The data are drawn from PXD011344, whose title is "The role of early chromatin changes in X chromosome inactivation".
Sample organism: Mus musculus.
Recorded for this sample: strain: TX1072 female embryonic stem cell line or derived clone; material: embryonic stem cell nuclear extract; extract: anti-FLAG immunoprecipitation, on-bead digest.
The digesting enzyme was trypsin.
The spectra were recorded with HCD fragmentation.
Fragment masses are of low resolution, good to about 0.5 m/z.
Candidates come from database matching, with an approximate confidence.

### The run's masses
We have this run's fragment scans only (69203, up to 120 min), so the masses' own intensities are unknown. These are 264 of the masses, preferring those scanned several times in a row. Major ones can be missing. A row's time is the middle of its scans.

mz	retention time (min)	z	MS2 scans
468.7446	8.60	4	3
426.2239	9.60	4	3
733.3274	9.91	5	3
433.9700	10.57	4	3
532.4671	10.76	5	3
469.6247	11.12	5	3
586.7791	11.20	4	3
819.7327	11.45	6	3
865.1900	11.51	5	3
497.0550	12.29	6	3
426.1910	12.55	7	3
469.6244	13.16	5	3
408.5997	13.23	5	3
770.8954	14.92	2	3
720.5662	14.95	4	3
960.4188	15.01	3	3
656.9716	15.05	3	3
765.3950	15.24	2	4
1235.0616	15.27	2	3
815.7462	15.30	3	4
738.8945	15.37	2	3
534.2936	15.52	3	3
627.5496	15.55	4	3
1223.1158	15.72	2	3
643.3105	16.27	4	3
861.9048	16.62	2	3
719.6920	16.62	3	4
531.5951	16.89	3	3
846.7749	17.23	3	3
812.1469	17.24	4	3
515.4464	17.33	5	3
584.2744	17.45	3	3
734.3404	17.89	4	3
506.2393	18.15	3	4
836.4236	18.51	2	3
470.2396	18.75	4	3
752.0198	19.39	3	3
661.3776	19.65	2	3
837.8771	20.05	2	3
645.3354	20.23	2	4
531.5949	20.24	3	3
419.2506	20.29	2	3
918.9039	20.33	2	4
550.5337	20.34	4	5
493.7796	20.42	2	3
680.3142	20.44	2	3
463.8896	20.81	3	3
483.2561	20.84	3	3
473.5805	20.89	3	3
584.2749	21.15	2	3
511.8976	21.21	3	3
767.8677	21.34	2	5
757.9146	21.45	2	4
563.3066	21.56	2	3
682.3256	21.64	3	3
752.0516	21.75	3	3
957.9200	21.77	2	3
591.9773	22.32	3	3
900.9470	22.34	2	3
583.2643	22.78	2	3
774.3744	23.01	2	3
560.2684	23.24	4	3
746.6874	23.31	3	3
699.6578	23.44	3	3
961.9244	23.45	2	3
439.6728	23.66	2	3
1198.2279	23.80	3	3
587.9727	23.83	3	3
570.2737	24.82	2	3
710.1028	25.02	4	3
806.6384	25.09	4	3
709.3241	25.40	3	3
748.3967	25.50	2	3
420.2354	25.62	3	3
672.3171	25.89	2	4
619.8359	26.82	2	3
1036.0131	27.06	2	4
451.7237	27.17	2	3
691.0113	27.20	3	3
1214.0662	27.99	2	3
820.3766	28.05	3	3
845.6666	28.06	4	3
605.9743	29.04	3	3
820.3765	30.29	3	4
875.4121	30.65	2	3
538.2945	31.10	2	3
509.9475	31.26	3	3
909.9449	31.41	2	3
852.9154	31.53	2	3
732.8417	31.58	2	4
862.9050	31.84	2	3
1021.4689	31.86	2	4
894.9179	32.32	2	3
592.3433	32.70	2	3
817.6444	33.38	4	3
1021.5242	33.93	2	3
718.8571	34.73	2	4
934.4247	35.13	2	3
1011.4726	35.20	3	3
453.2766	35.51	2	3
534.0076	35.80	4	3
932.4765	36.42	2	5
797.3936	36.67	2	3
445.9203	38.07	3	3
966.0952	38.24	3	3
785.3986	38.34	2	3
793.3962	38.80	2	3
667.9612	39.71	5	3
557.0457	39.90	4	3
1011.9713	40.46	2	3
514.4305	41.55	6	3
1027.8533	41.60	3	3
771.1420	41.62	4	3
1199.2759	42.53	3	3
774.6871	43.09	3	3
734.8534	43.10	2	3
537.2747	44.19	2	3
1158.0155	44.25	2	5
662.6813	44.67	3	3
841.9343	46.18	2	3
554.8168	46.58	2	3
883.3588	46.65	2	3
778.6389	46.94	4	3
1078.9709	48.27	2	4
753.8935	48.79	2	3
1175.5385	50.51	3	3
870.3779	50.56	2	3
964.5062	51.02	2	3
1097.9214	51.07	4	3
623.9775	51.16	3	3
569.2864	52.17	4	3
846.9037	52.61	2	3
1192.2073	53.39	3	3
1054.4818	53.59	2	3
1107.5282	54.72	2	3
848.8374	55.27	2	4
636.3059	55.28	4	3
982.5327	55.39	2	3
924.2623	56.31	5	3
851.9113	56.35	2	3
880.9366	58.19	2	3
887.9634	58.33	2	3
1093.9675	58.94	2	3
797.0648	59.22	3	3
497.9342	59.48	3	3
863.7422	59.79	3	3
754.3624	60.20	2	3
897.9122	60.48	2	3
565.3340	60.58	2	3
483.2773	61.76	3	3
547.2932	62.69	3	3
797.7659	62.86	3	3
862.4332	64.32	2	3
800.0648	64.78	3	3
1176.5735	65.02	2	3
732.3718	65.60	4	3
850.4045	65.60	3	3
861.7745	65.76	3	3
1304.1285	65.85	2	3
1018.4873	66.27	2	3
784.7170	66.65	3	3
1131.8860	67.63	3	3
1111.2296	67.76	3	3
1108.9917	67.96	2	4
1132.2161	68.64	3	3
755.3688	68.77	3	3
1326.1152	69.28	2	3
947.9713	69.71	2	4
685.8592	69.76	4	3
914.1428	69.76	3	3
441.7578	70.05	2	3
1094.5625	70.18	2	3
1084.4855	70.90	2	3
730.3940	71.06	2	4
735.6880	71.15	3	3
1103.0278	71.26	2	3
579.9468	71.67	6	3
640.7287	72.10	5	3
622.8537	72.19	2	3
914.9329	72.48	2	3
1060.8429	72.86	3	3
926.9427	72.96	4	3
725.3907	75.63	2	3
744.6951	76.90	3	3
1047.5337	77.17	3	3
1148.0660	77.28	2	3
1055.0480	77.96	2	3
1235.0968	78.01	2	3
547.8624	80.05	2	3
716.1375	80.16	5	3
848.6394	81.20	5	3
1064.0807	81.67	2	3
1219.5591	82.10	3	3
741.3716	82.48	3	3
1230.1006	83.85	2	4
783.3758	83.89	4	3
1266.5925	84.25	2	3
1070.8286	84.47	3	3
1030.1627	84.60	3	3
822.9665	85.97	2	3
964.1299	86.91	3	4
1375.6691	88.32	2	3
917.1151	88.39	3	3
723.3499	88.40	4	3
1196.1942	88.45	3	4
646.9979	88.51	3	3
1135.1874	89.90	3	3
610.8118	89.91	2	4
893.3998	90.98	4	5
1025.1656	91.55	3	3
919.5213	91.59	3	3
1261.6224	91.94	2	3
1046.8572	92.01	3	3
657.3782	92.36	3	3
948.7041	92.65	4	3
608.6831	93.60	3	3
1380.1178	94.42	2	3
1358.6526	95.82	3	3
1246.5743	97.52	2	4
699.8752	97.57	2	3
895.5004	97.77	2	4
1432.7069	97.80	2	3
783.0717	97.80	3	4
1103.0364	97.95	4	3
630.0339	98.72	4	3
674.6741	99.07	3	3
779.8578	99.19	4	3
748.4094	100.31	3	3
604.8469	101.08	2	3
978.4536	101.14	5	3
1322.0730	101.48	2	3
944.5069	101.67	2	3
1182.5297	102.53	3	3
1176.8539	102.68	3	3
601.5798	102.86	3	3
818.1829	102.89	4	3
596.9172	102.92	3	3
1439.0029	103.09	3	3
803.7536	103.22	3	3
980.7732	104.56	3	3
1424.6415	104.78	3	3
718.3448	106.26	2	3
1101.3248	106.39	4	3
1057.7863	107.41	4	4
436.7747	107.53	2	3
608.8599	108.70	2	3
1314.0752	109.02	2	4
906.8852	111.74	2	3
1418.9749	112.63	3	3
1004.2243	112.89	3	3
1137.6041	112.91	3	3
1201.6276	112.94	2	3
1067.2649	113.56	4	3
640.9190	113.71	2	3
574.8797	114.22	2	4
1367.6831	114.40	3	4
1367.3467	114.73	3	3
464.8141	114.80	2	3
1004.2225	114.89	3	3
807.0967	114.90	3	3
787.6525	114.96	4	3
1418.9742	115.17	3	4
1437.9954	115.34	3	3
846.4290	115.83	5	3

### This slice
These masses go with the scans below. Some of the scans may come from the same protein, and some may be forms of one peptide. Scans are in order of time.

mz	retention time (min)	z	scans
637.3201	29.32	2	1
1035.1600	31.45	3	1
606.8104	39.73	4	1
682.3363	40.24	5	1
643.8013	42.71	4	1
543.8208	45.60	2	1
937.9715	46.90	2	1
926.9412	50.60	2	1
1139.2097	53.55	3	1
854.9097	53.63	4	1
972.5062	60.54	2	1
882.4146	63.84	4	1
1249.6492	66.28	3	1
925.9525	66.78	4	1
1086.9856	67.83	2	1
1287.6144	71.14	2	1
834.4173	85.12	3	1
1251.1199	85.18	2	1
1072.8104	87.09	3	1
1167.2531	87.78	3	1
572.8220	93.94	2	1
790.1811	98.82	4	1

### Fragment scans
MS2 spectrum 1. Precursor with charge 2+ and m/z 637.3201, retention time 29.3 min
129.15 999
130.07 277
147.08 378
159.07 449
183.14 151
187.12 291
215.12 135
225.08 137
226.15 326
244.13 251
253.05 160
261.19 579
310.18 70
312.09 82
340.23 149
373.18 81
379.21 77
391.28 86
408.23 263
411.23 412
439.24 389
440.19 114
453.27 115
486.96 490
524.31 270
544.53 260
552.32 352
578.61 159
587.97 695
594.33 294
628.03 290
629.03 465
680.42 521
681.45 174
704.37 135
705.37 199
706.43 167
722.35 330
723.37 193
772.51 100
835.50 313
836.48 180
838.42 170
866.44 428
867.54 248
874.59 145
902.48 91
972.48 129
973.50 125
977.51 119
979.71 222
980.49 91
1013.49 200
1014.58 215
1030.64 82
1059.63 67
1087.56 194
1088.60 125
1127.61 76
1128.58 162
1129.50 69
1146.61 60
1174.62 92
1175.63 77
Match: VSDHIQWFNK
Confidence: firm
Protein: Rho GTPase-activating protein 11A (Arhgap11a, Q80Y19)
Labelled peaks: 129.15 is y1-H2O | 147.08 is y1 | 159.07 is W immonium | 187.12 is b2 | 244.13 is y2-NH3 | 261.19 is y2 | 391.28 is y3-NH3 | 408.23 is y3 | 411.23 is a4 | 439.24 is b4 | 440.19 is b4 13C | 486.96 is y7++ | 524.31 is a5 | 544.53 is y8++ | 552.32 is b5 | 587.97 is y9++ | 594.33 is y4 | 680.42 is b6 | 681.45 is b6 13C | 704.37 is y5-H2O | 705.37 is y5-NH3 | 722.35 is y5 | 723.37 is y5 13C | 835.50 is y6 | 836.48 is y6 13C | 838.42 is a7 | 866.44 is b7 | 867.54 is b7 13C | 972.48 is y7 | 1013.49 is b8 | 1087.56 is y8 | 1088.60 is y8 13C | 1127.61 is b9 | 1174.62 is y9 | 1175.63 is y9 13C

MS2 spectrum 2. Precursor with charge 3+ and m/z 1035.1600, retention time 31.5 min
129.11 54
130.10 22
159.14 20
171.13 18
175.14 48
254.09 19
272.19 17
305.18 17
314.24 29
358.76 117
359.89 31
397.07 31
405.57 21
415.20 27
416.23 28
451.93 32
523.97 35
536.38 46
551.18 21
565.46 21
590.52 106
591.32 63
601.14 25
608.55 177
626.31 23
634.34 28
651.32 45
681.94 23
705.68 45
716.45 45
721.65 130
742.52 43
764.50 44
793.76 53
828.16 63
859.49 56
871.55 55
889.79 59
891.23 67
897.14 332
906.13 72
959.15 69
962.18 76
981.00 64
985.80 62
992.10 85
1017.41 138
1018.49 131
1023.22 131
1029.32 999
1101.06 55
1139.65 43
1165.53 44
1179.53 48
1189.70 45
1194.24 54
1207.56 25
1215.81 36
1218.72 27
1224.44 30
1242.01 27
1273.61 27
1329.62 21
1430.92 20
Match: ELGDIQGHSRPVNEEPEPSEADAAGRWR via the M+1 peak
Confidence: good
Protein: a variant or close relative of Cytospin-B (Specc1, Q5SXY1)
Labelled peaks: 159.14 is W immonium | 175.14 is y1 | 272.19 is a3 | 358.76 is y6++ | 415.20 is b4 | 416.23 is y7++ | 451.93 is y8++ | 608.55 is y11++ | 716.45 is y6 | 721.65 is y13++ | 897.14 is y24+++ | 992.10 is y27+++ | 1101.06 is b20++ | 1194.24 is b22++

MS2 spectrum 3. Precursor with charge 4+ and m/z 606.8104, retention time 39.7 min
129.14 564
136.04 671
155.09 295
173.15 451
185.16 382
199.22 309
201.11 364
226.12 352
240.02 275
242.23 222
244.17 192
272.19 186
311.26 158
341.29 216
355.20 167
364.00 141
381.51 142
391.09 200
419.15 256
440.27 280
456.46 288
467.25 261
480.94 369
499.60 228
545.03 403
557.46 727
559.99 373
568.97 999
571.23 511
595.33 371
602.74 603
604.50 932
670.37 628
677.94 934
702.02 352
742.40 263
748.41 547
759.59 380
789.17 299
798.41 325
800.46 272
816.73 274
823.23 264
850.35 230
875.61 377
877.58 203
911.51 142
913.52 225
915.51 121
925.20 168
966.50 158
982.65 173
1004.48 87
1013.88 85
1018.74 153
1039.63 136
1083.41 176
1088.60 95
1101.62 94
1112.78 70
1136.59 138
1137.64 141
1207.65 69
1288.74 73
Match: QQSLVEKCDSVAPGALQVTEHGK
Confidence: firm
Protein: Rho GTPase-activating protein 11A (Arhgap11a, Q80Y19)
Labelled peaks: 129.14 is y1-H2O or b2++ | 240.02 is b2-NH3 | 341.29 is y3 | 440.27 is b4-NH3 | 456.46 is y8++ | 559.99 is b10++ or y11-H2O++ | 568.97 is y11++ | 571.23 is y5 | 604.50 is y12++ | 670.37 is y6 | 748.41 is b15-H2O++ | 798.41 is y7 | 911.51 is y8 | 982.65 is y9 | 1039.63 is y10 | 1136.59 is y11 | 1207.65 is y12

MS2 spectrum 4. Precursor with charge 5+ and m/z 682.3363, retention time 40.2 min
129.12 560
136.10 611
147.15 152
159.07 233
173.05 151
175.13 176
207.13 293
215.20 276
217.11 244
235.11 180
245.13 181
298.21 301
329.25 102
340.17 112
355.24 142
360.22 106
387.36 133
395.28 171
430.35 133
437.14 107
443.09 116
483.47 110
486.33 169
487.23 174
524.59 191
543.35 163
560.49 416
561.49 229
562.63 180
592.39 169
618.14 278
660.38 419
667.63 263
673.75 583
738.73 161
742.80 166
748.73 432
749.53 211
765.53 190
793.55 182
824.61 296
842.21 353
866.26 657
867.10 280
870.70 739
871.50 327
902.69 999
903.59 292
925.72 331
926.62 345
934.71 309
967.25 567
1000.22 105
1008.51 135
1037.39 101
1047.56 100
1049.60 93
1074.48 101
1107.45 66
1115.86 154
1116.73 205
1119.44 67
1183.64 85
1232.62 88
Match: QEATLSGSQYISFQQGPSMALHSGLHHRPDK
Confidence: firm
Protein: Cyclin-T2 (Ccnt2, Q7TQK0)
Labelled peaks: 129.12 is y1-H2O | 136.10 is Y immonium | 147.15 is y1 | 245.13 is y2-NH3 | 329.25 is b3 | 395.28 is y6++ | 430.35 is b4 | 543.35 is b5 | 592.39 is y10++ | 793.55 is y14++ | 842.21 is y15++ | 870.70 is y16++ | 902.69 is y7 | 903.59 is y7 13C | 934.71 is y17++ | 1047.56 is b10-H2O or b20-H2O++ | 1107.45 is y20-NH3++ | 1115.86 is y20++ | 1183.64 is y10

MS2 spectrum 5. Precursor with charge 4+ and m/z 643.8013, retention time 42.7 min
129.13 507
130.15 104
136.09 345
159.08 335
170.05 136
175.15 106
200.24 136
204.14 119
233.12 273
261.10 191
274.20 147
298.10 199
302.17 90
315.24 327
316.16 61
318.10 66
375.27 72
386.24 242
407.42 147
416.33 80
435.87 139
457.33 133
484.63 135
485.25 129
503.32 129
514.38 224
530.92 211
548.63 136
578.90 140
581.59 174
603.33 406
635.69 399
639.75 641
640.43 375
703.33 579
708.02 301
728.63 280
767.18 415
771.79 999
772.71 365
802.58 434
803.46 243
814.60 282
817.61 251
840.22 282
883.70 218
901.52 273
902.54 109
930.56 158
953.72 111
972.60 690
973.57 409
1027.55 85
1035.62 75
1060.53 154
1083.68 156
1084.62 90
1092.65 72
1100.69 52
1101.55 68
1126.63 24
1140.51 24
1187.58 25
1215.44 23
Match: MEKDYSYLKEVCDHQAEQLSR
Confidence: firm
Protein: Cytospin-B (Specc1, Q5SXY1)
Labelled peaks: 136.09 is Y immonium | 175.15 is y1 | 233.12 is a2 | 261.10 is b2 | 375.27 is y3 | 416.33 is y7++ | 503.32 is y4 | 581.59 is b14+++ | 703.33 is y6 | 708.02 is y12++ | 771.79 is y13++ or y19+++ | 802.58 is b13++ | 814.60 is y20+++ or y7-NH3 | 953.72 is y16++ | 1083.68 is y9 or y18-H2O++ | 1092.65 is y18++ | 1140.51 is b9-H2O

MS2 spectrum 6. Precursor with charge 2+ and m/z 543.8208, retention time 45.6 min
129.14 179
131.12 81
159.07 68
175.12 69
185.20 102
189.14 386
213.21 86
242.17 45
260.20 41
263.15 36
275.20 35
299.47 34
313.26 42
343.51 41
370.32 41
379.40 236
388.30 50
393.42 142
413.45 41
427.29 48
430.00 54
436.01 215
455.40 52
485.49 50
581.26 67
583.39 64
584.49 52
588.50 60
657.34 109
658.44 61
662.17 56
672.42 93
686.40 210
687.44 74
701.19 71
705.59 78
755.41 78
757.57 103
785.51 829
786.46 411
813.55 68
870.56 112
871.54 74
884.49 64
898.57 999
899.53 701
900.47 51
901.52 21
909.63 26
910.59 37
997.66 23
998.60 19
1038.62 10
Match: IKGVGGACVLVA
Confidence: firm
Protein: Large ribosomal subunit protein uL15 (Rpl27a, P14115)
Labelled peaks: 189.14 is y2 | 242.17 is b2 | 370.32 is a4 | 393.42 is b9++ | 427.29 is a5 | 455.40 is b5 | 583.39 is b7 | 686.40 is b8 | 687.44 is b8 13C | 757.57 is a9 | 785.51 is b9 | 786.46 is b9 13C | 870.56 is a10 | 898.57 is b10 | 899.53 is b10 13C | 997.66 is b11

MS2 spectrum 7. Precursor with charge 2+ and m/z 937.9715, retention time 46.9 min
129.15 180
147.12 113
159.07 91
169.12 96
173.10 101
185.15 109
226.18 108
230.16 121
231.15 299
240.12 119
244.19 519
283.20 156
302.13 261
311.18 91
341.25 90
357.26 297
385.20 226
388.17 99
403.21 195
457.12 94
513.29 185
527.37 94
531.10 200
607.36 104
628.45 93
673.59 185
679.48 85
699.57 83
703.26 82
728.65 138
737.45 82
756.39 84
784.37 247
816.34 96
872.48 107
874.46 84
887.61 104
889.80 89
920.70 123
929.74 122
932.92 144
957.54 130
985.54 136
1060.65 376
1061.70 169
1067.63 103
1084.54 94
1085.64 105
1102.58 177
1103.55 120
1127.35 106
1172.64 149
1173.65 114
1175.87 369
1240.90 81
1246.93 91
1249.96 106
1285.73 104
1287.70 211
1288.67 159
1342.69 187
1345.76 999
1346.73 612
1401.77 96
Match: SAQTSLDSQEEATGILPK
Confidence: firm
Protein: Uncharacterized protein KIAA0232 (Kiaa0232, Q80U59)
Labelled peaks: 129.15 is y1-H2O | 147.12 is y1 | 159.07 is b2 | 226.18 is y2-H2O | 244.19 is y2 | 357.26 is y3 | 388.17 is b4 | 457.12 is b5-H2O | 527.37 is y5 | 628.45 is y6 | 699.57 is y7 | 703.26 is b7 | 957.54 is y9 | 1067.63 is y10-H2O | 1085.64 is y10 | 1172.64 is y11 | 1173.65 is y11 13C | 1287.70 is y12 | 1288.67 is y12 13C

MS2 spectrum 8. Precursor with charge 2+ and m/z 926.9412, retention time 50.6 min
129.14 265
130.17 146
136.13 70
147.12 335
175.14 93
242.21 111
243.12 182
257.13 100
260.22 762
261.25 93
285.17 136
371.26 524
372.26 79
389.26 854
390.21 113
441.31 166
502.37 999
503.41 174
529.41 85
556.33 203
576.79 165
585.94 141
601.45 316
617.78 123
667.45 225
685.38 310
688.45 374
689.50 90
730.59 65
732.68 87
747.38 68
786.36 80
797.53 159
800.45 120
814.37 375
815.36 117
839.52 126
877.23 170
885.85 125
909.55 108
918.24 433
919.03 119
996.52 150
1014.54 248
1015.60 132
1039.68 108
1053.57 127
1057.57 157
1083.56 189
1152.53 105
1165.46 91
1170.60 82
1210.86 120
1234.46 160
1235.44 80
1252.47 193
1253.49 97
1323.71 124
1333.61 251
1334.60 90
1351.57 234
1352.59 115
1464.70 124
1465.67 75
Match: HFRDEELSC(triox)SVLELK
Confidence: good
Protein: Serine protease inhibitor A3K (Serpina3k, P07759) (or a close relative)
Labelled peaks: 129.14 is y1-H2O | 147.12 is y1 | 242.21 is y2-H2O | 257.13 is a2 | 260.22 is y2 | 285.17 is b2 | 371.26 is y3-H2O | 389.26 is y3 | 390.21 is y3 13C | 441.31 is b3 | 502.37 is y4 | 503.41 is y4 13C | 556.33 is b4 | 601.45 is y5 | 667.45 is b5-H2O or b11-H2O++ | 685.38 is b5 | 688.45 is y6 | 689.50 is y6 13C | 786.36 is a6 | 797.53 is b13++ or b6-NH3 | 814.37 is b6 | 815.36 is b6 13C | 839.52 is y7 | 909.55 is b7-H2O or y8-NH3 | 918.24 is precursor-H2O++ | 996.52 is b8-H2O | 1014.54 is b8 | 1015.60 is b8 13C | 1039.68 is y9 | 1165.46 is b9 | 1234.46 is b10-H2O | 1252.47 is b10 | 1253.49 is b10 13C | 1333.61 is b11-H2O | 1351.57 is b11 | 1352.59 is b11 13C | 1464.70 is b12 | 1465.67 is b12 13C

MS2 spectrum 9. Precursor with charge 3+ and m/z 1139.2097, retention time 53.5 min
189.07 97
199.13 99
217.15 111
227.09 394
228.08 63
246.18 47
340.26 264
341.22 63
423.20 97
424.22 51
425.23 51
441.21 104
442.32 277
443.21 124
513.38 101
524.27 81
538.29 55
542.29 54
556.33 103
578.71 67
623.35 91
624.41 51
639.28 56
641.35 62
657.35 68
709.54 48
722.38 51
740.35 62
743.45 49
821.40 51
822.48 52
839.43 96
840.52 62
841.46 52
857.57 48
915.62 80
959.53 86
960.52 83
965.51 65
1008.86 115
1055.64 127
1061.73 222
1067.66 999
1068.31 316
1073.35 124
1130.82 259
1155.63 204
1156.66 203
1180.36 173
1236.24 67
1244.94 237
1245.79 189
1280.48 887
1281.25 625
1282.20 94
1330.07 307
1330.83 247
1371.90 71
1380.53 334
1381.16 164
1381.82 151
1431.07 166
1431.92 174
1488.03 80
Match: SEPELTTVAEVDESNGEEKSEPVSETEAPVVK
Confidence: firm
Protein: Pleckstrin homology domain containing, family A member 5 (Plekha5, E9Q6H8)
Labelled peaks: 189.07 is a2 | 199.13 is b2-H2O | 217.15 is b2 | 246.18 is y2 | 442.32 is y4 | 513.38 is y5 | 538.29 is b5-H2O | 556.33 is b5 | 639.28 is b6-H2O | 657.35 is b6 | 740.35 is b7-H2O | 743.45 is y7 | 839.43 is b8-H2O | 840.52 is b8-H2O 13C | 857.57 is b8 | 959.53 is y9 | 1008.86 is y19++ | 1067.66 is y30+++ | 1073.35 is y20++ | 1130.82 is y21++ | 1155.63 is y11 | 1180.36 is y22++ | 1244.94 is y23++ | 1280.48 is y24++ | 1330.07 is y25++ | 1380.53 is y26++ | 1431.07 is y27++

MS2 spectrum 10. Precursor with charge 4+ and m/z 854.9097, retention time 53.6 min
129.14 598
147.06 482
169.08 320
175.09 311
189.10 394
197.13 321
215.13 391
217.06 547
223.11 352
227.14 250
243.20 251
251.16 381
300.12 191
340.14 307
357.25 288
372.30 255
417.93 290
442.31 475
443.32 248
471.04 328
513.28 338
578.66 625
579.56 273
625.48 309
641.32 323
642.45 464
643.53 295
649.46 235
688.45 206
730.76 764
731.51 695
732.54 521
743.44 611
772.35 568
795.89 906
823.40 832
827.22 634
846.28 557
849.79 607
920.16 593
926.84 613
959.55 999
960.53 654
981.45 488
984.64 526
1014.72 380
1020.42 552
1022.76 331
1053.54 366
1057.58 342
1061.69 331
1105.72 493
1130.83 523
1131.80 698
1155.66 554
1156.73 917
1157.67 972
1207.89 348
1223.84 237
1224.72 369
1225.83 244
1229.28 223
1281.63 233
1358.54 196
Match: SEPELTTVAEVDESNGEEKSEPVSETEAPVVK via the M+1 peak
Confidence: good
Close rivals: SEPELTTVAEVDESN(deam)GEEKSEPVSETEAPVVK, speculative
The extra dalton could be deamidation or an isotope peak.
Protein: Pleckstrin homology domain containing, family A member 5 (Plekha5, E9Q6H8)
Labelled peaks (top candidate): 129.14 is y1-H2O | 147.06 is y1 | 189.10 is a2 | 217.06 is b2 | 372.30 is y7++ | 442.31 is y4 | 513.28 is y5 | 642.45 is y6 | 743.44 is y7 | 959.55 is y9 | 960.53 is y9 13C | 1057.58 is b10 | 1130.83 is y21++ | 1155.66 is y11 | 1156.73 is b11 | 1229.28 is b23++

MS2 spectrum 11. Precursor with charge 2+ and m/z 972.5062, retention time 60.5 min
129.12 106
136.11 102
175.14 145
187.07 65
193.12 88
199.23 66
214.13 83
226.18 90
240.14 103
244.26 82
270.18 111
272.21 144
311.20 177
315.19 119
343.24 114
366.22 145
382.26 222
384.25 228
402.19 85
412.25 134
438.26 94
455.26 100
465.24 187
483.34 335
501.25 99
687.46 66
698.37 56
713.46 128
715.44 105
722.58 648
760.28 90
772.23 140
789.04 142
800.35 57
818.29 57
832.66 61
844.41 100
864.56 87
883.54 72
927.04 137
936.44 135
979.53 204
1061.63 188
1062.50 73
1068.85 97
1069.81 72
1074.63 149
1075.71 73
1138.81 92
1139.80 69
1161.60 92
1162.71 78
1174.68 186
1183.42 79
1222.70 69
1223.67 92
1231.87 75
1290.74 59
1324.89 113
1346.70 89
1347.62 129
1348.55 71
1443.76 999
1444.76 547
Match: AAATSVPGDLSGTETNLLAR
Confidence: good
Protein: Protein TALPID3 (Talpid3, E9PV87)
Labelled peaks: 175.14 is y1 | 214.13 is b3 | 315.19 is b4 | 384.25 is b5-H2O | 402.19 is b5 | 455.26 is y4-NH3 | 483.34 is b6-H2O | 501.25 is b6 | 687.46 is y6 | 713.46 is y14-H2O++ | 722.58 is y14++ | 772.23 is y15++ | 883.54 is b10 | 1061.63 is y10 | 1062.50 is y10 13C | 1174.68 is y11 | 1346.70 is y13 | 1443.76 is y14 | 1444.76 is y14 13C

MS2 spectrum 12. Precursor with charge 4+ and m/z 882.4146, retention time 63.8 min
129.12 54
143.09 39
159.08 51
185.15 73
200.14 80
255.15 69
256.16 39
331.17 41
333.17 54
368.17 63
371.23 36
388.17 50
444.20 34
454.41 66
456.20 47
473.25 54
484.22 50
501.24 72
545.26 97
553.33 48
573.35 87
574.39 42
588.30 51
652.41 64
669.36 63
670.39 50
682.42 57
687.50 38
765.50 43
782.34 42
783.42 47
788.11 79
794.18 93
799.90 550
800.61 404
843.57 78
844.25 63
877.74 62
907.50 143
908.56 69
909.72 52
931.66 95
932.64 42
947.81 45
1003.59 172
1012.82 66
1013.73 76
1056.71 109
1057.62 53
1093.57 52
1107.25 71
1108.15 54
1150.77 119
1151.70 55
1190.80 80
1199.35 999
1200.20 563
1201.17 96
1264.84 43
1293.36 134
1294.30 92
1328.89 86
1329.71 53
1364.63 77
Match: ASDNLSVLAAGMPSTSYSLSSHQEWPQHPDSAR
Confidence: firm
Protein: Cyclin-T2 (Ccnt2, Q7TQK0)
Labelled peaks: 333.17 is y3 | 371.23 is b4-NH3 | 388.17 is b4 | 454.41 is y8++ | 484.22 is b5-NH3 | 501.24 is b5 | 545.26 is y5 | 588.30 is b6 | 669.36 is b7-H2O | 682.42 is y6 | 687.50 is b7 | 782.34 is b8-H2O | 783.42 is b8-NH3 | 799.90 is y21+++ | 800.61 is b8 | 907.50 is y8 | 908.56 is y8 13C | 931.66 is y16++ | 1056.71 is y18++ | 1093.57 is y9 | 1107.25 is y19++ | 1150.77 is y20++ | 1199.35 is y21++ | 1264.84 is y22++ | 1293.36 is y23++ | 1328.89 is y24++

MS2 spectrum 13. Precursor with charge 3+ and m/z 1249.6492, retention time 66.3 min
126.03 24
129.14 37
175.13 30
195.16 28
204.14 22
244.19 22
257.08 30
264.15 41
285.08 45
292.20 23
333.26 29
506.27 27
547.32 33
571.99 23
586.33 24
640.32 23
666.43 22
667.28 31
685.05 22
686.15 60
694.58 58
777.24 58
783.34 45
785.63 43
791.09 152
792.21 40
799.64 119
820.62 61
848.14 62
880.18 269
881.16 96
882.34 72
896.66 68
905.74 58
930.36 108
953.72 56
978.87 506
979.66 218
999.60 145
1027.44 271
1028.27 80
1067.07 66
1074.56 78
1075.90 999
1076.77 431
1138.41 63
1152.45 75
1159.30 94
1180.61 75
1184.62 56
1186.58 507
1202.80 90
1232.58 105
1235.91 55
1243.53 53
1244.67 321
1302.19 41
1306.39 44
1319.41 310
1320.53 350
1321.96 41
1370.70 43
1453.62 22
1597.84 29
Match: QYLSSHSSVFNHPLPPPPPVTYQVGYGHLSTLVK
Confidence: good
Protein: Cyclin-T2 (Ccnt2, Q7TQK0)
Labelled peaks: 129.14 is y1-H2O | 264.15 is a2 | 292.20 is b2 | 547.32 is y5 | 799.64 is b14++ | 848.14 is b15++ | 896.66 is b16++ | 930.36 is y17++ | 978.87 is y18++ | 999.60 is y9-H2O | 1027.44 is y19++ | 1074.56 is y10 | 1075.90 is y20++ | 1180.61 is y22++ | 1232.58 is b11-H2O | 1306.39 is y24++ | 1597.84 is b14

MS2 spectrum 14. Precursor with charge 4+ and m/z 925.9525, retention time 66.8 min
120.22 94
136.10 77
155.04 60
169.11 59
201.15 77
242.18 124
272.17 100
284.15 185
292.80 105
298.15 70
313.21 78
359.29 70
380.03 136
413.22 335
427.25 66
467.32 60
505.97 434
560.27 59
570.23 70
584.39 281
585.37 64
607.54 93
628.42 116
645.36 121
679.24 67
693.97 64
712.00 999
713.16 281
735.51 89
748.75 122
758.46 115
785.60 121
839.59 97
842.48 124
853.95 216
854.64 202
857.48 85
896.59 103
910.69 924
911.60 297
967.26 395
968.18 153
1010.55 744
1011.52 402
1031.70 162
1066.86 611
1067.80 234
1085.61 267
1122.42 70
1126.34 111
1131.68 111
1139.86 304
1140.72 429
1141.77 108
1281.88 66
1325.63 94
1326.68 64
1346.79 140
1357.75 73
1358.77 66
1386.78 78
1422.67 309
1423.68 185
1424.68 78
Match: VECEGLHSETPKADPLILQAFPGEEPAEEPQSPR
Confidence: firm
Protein: Rho GTPase-activating protein 11A (Arhgap11a, Q80Y19)
Labelled peaks: 120.22 is F immonium | 201.15 is a2 | 272.17 is y2 | 292.80 is y5++ | 359.29 is y3 | 505.97 is y9++ | 570.23 is y10++ | 584.39 is y5 | 585.37 is y5 13C | 607.54 is b17+++ | 645.36 is b18+++ | 712.00 is y13++ | 748.75 is b14++ | 785.60 is y14++ | 842.48 is y7 | 853.95 is b16++ | 896.59 is y8-NH3 | 910.69 is b17++ | 967.26 is b18++ | 1010.55 is y9 | 1011.52 is y9 13C | 1066.86 is b20++ | 1085.61 is b10 | 1122.42 is y10-NH3 | 1139.86 is y10 or b21++ | 1281.88 is b24++ | 1325.63 is y12 | 1326.68 is y12 13C | 1422.67 is y13

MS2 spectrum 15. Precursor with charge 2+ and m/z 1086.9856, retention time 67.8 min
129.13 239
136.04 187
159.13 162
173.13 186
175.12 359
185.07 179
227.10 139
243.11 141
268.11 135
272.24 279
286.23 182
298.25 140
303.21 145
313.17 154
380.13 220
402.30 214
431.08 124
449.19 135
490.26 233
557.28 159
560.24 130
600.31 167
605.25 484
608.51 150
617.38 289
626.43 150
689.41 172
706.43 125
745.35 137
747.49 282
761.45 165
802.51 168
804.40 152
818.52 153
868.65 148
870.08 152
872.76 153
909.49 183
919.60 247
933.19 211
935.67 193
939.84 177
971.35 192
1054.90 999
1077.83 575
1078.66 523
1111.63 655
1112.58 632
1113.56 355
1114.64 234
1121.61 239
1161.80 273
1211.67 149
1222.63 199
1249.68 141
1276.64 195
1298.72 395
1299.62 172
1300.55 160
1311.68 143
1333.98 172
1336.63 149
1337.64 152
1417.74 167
Match: SMRDDTMWQLYEWQQR
Confidence: firm
Protein: Pleckstrin homology domain containing, family A member 5 (Plekha5, E9Q6H8)
Labelled peaks: 136.04 is Y immonium | 159.13 is W immonium | 175.12 is y1 | 286.23 is y2-NH3 | 303.21 is y2 | 431.08 is y3 | 490.26 is b4 | 600.31 is y4-NH3 | 605.25 is b5 | 617.38 is y4 | 689.41 is b6-NH3 | 706.43 is b6 | 909.49 is y6 | 1077.83 is precursor-H2O++ | 1336.63 is y9 | 1337.64 is y9 13C

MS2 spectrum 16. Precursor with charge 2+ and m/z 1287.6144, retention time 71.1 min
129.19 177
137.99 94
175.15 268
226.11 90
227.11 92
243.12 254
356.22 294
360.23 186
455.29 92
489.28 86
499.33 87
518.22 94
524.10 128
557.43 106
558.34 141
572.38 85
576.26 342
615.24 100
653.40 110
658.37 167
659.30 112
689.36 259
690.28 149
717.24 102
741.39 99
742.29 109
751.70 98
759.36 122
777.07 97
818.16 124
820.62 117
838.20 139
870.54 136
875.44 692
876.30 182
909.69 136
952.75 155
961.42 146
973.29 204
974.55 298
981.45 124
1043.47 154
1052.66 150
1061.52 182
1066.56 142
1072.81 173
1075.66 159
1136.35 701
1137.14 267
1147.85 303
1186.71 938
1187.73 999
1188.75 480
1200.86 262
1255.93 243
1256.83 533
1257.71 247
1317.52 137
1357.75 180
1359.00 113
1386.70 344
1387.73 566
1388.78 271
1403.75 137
Match: ELLVSQQEEDLDNSVGELSEGQR
Confidence: firm
Protein: Protein TALPID3 (Talpid3, E9PV87)
Labelled peaks: 175.15 is y1 | 243.12 is b2 | 356.22 is b3 | 360.23 is y3 | 455.29 is b4 | 489.28 is y4 | 558.34 is y5-H2O | 576.26 is y5 | 653.40 is b6-NH3 | 689.36 is y6 | 690.28 is y6 13C | 875.44 is y8 | 876.30 is y8 13C | 974.55 is y9 | 1043.47 is y10-H2O | 1061.52 is y10 | 1386.70 is y13-NH3 | 1403.75 is y13

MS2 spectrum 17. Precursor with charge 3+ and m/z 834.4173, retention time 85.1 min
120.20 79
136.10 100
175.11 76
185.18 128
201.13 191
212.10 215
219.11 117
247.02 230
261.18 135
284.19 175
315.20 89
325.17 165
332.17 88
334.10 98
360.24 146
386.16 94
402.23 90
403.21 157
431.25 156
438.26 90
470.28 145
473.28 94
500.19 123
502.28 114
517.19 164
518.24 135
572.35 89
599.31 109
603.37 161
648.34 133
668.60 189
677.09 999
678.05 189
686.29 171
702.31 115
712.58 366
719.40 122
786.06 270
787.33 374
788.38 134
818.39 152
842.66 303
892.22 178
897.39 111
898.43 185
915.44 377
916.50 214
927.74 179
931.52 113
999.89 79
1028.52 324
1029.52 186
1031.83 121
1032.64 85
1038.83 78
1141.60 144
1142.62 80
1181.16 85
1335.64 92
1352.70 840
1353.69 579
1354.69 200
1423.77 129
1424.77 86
Match: MDSSNLAVIFAPNLLQTSEGHEK
Confidence: firm
Protein: Rho GTPase-activating protein 11A (Arhgap11a, Q80Y19)
Labelled peaks: 120.20 is F immonium | 219.11 is a2 | 247.02 is b2 | 334.10 is b3 | 403.21 is b4-H2O | 470.28 is y4 | 517.19 is b5-H2O | 599.31 is y5 | 648.34 is b6 | 677.09 is y12++ | 686.29 is y6 | 702.31 is b7-NH3 | 712.58 is y13++ | 719.40 is b7 | 786.06 is y14++ | 787.33 is y7 | 788.38 is y7 13C | 818.39 is b8 | 842.66 is y15++ | 892.22 is y16++ | 897.39 is y8-H2O | 898.43 is y8-NH3 | 915.44 is y8 | 916.50 is y8 13C | 927.74 is y17++ | 931.52 is b9 | 1028.52 is y9 | 1029.52 is y9 13C | 1141.60 is y10 | 1142.62 is y10 13C | 1335.64 is y12-NH3 | 1352.70 is y12 | 1353.69 is y12 13C | 1423.77 is y13 | 1424.77 is y13 13C

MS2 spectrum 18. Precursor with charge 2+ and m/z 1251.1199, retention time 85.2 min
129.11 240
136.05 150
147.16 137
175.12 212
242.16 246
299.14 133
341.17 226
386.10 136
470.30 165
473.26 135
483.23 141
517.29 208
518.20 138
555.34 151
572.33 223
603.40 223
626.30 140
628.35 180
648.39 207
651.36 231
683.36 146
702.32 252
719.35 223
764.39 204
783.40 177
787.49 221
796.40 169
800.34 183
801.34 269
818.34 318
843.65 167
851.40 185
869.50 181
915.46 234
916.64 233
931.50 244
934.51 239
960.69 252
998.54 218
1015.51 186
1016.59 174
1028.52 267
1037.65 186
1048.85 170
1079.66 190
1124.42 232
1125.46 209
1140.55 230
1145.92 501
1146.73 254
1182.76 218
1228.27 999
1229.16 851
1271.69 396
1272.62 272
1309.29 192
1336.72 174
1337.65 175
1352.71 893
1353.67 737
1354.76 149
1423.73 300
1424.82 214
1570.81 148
The same neutral mass as scan 17, at another charge and at about the same time. The peaks in common include scan 17's b8, b9, y4, y7, y8, y9, y12 and y13.
Match: MDSSNLAVIFAPNLLQTSEGHEK
Confidence: firm
Protein: Rho GTPase-activating protein 11A (Arhgap11a, Q80Y19)
Labelled peaks: 129.11 is y1-H2O | 147.16 is y1 | 470.30 is y4 | 517.29 is b5-H2O | 628.35 is y11++ | 648.39 is b6 | 702.32 is b7-NH3 | 719.35 is b7 | 787.49 is y7 | 800.34 is b8-H2O | 801.34 is b8-NH3 | 818.34 is b8 | 915.46 is y8 | 931.50 is b9 | 1028.52 is y9 | 1352.71 is y12 | 1353.67 is y12 13C | 1423.73 is y13 | 1424.82 is y13 13C | 1570.81 is y14

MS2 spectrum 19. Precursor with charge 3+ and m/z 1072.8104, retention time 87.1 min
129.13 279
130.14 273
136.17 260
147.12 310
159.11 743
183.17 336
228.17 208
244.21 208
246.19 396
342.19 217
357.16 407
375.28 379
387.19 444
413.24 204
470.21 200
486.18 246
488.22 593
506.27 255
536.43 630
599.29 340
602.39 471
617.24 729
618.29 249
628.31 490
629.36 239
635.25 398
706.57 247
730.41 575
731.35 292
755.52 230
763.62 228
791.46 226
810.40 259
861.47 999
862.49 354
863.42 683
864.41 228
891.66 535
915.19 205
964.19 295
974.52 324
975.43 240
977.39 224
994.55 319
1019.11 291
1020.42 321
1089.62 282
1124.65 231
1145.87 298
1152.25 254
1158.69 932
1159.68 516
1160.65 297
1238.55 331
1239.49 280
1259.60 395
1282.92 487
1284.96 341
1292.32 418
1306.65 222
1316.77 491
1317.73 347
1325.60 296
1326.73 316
Match: MSWTEPSNSSFQDMSANGTSPIMQNLEVK
Confidence: firm
Protein: Rho GTPase-activating protein 11A (Arhgap11a, Q80Y19)
Labelled peaks: 129.13 is y1-H2O | 147.12 is y1 | 159.11 is W immonium | 228.17 is y2-H2O | 246.19 is y2 | 375.28 is y3 | 387.19 is b3-H2O | 470.21 is y4-H2O | 488.22 is y4 | 506.27 is b4 | 536.43 is y9++ | 602.39 is y5 | 617.24 is b5-H2O | 618.29 is b5-H2O 13C | 635.25 is b5 | 730.41 is y6 | 731.35 is y6 13C | 861.47 is y7 | 862.49 is y7 13C | 974.52 is y8 | 975.43 is y8 13C | 1020.42 is b9 | 1158.69 is y10 | 1159.68 is y10 13C | 1259.60 is y11 | 1316.77 is y12 | 1317.73 is y12 13C

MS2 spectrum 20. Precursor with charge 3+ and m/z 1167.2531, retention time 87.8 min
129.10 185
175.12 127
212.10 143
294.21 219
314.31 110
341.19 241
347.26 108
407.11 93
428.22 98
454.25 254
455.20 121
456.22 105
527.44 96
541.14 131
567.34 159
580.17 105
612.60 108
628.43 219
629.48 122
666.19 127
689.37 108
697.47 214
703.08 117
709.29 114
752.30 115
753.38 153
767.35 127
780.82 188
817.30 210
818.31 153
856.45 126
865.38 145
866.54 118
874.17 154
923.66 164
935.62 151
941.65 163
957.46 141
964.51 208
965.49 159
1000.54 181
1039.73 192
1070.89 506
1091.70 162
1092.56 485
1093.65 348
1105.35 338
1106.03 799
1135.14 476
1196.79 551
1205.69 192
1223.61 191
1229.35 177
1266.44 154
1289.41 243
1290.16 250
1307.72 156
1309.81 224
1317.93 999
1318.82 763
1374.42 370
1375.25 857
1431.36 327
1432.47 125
Match: no reliable match

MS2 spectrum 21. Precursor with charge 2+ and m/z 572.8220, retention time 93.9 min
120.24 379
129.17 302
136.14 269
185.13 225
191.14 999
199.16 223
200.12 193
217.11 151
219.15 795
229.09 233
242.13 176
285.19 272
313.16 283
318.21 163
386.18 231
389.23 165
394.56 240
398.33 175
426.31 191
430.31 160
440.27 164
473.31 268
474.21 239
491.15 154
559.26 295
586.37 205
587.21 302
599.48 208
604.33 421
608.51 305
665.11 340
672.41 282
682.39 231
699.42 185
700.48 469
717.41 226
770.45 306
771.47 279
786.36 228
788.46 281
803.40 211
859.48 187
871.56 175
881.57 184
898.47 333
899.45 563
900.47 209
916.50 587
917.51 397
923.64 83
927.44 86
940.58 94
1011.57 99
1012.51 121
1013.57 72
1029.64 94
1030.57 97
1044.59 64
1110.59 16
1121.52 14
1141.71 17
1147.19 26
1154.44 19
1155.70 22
Match: AFTGNILAAGLP
Confidence: firm
Protein: Cell division control protein 6 homolog (Cdc6, O89033)
Labelled peaks: 120.24 is F immonium | 191.14 is a2 | 219.15 is b2 | 229.09 is y2 | 473.31 is b5-H2O | 491.15 is b5 | 586.37 is b6-H2O | 604.33 is b6 | 699.42 is b7-H2O | 717.41 is b7 | 770.45 is b8-H2O | 788.46 is b8 | 859.48 is b9 | 898.47 is b10-H2O | 899.45 is b10-NH3 | 900.47 is b10-NH3 13C | 916.50 is b10 | 917.51 is b10 13C | 1011.57 is b11-H2O | 1012.51 is b11-NH3 | 1013.57 is b11-NH3 13C | 1029.64 is b11

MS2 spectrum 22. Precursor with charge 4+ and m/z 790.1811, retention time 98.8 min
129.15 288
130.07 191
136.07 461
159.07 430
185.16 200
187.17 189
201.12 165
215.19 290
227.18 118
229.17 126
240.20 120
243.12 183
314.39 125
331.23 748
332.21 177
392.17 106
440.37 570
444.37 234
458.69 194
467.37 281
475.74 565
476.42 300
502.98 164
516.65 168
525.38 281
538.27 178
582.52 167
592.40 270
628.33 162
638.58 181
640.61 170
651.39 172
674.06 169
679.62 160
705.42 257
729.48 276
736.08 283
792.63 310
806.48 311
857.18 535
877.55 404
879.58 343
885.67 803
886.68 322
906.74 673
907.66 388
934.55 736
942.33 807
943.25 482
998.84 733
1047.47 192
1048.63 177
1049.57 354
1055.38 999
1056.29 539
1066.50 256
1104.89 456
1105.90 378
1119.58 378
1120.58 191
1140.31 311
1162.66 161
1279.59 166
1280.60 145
Match: AHGGTNINNAVLLAVELLDRSNQAELLPSK
Confidence: firm
Protein: Inter alpha-trypsin inhibitor, heavy chain 4 (Itih4, A6X935)
Labelled peaks: 129.15 is y1-H2O | 331.23 is y3 | 440.37 is b9++ | 444.37 is y4 | 475.74 is b10++ | 525.38 is b11++ | 538.27 is b6 | 638.58 is b13++ | 651.39 is b7 | 674.06 is b14++ | 679.62 is y12++ | 736.08 is y13++ | 857.18 is y15++ | 879.58 is b9 | 885.67 is y8 | 886.68 is y8 13C | 906.74 is y16++ | 942.33 is y17++ | 998.84 is y18++ | 1049.57 is b11 | 1055.38 is y19++ | 1104.89 is y20++ | 1140.31 is y21++ | 1162.66 is b12

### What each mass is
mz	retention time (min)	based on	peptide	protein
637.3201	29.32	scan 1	VSDHIQWFNK	Arhgap11a
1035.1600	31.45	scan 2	ELGDIQGHSRPVNEEPEPSEADAAGRWR via the M+1 peak	a variant or close relative of Specc1
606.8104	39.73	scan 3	QQSLVEKCDSVAPGALQVTEHGK	Arhgap11a
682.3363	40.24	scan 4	QEATLSGSQYISFQQGPSMALHSGLHHRPDK	Ccnt2
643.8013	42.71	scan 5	MEKDYSYLKEVCDHQAEQLSR	Specc1
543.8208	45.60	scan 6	IKGVGGACVLVA	Rpl27a
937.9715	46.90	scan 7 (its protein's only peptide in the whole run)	SAQTSLDSQEEATGILPK	Kiaa0232 (rests on one peptide)
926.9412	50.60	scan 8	HFRDEELSC(triox)SVLELK	Serpina3k (or a close relative)
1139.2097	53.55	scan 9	SEPELTTVAEVDESNGEEKSEPVSETEAPVVK	Plekha5
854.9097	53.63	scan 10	SEPELTTVAEVDESNGEEKSEPVSETEAPVVK via the M+1 peak	Plekha5
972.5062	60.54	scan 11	AAATSVPGDLSGTETNLLAR	Talpid3
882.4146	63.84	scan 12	ASDNLSVLAAGMPSTSYSLSSHQEWPQHPDSAR	Ccnt2
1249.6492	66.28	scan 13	QYLSSHSSVFNHPLPPPPPVTYQVGYGHLSTLVK	Ccnt2
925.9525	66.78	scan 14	VECEGLHSETPKADPLILQAFPGEEPAEEPQSPR	Arhgap11a
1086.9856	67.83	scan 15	SMRDDTMWQLYEWQQR	Plekha5
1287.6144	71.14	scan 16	ELLVSQQEEDLDNSVGELSEGQR	Talpid3
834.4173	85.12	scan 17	MDSSNLAVIFAPNLLQTSEGHEK	Arhgap11a
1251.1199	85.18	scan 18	MDSSNLAVIFAPNLLQTSEGHEK	Arhgap11a
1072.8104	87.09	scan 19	MSWTEPSNSSFQDMSANGTSPIMQNLEVK	Arhgap11a
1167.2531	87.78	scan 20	not assigned	-
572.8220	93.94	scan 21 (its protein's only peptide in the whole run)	AFTGNILAAGLP	Cdc6 (rests on one peptide)
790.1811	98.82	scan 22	AHGGTNINNAVLLAVELLDRSNQAELLPSK	Itih4

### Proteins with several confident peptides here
- Scans 1, 3, 14, 17, 18 and 19: 5 peptides of Rho GTPase-activating protein 11A (Arhgap11a, Q80Y19). These scans cover residues 190-212, 516-544, 677-710 and 756-788 of its 987 residues.
- Scans 2 and 5: 2 peptides of Cytospin-B (Specc1, Q5SXY1) or of its close relatives.
- Scans 4, 12 and 13: 3 peptides of Cyclin-T2 (Ccnt2, Q7TQK0). These scans cover residues 325-357, 366-396 and 646-679 of its 723 residues.
- Scans 9, 10 and 15: 2 peptides of Pleckstrin homology domain containing, family A member 5 (Plekha5, E9Q6H8). These scans cover residues 500-515 and 975-1006 of its 1269 residues.
- Scans 11 and 16: 2 peptides of Protein TALPID3 (Talpid3, E9PV87). These scans cover residues 1034-1053 and 1316-1338 of its 1520 residues.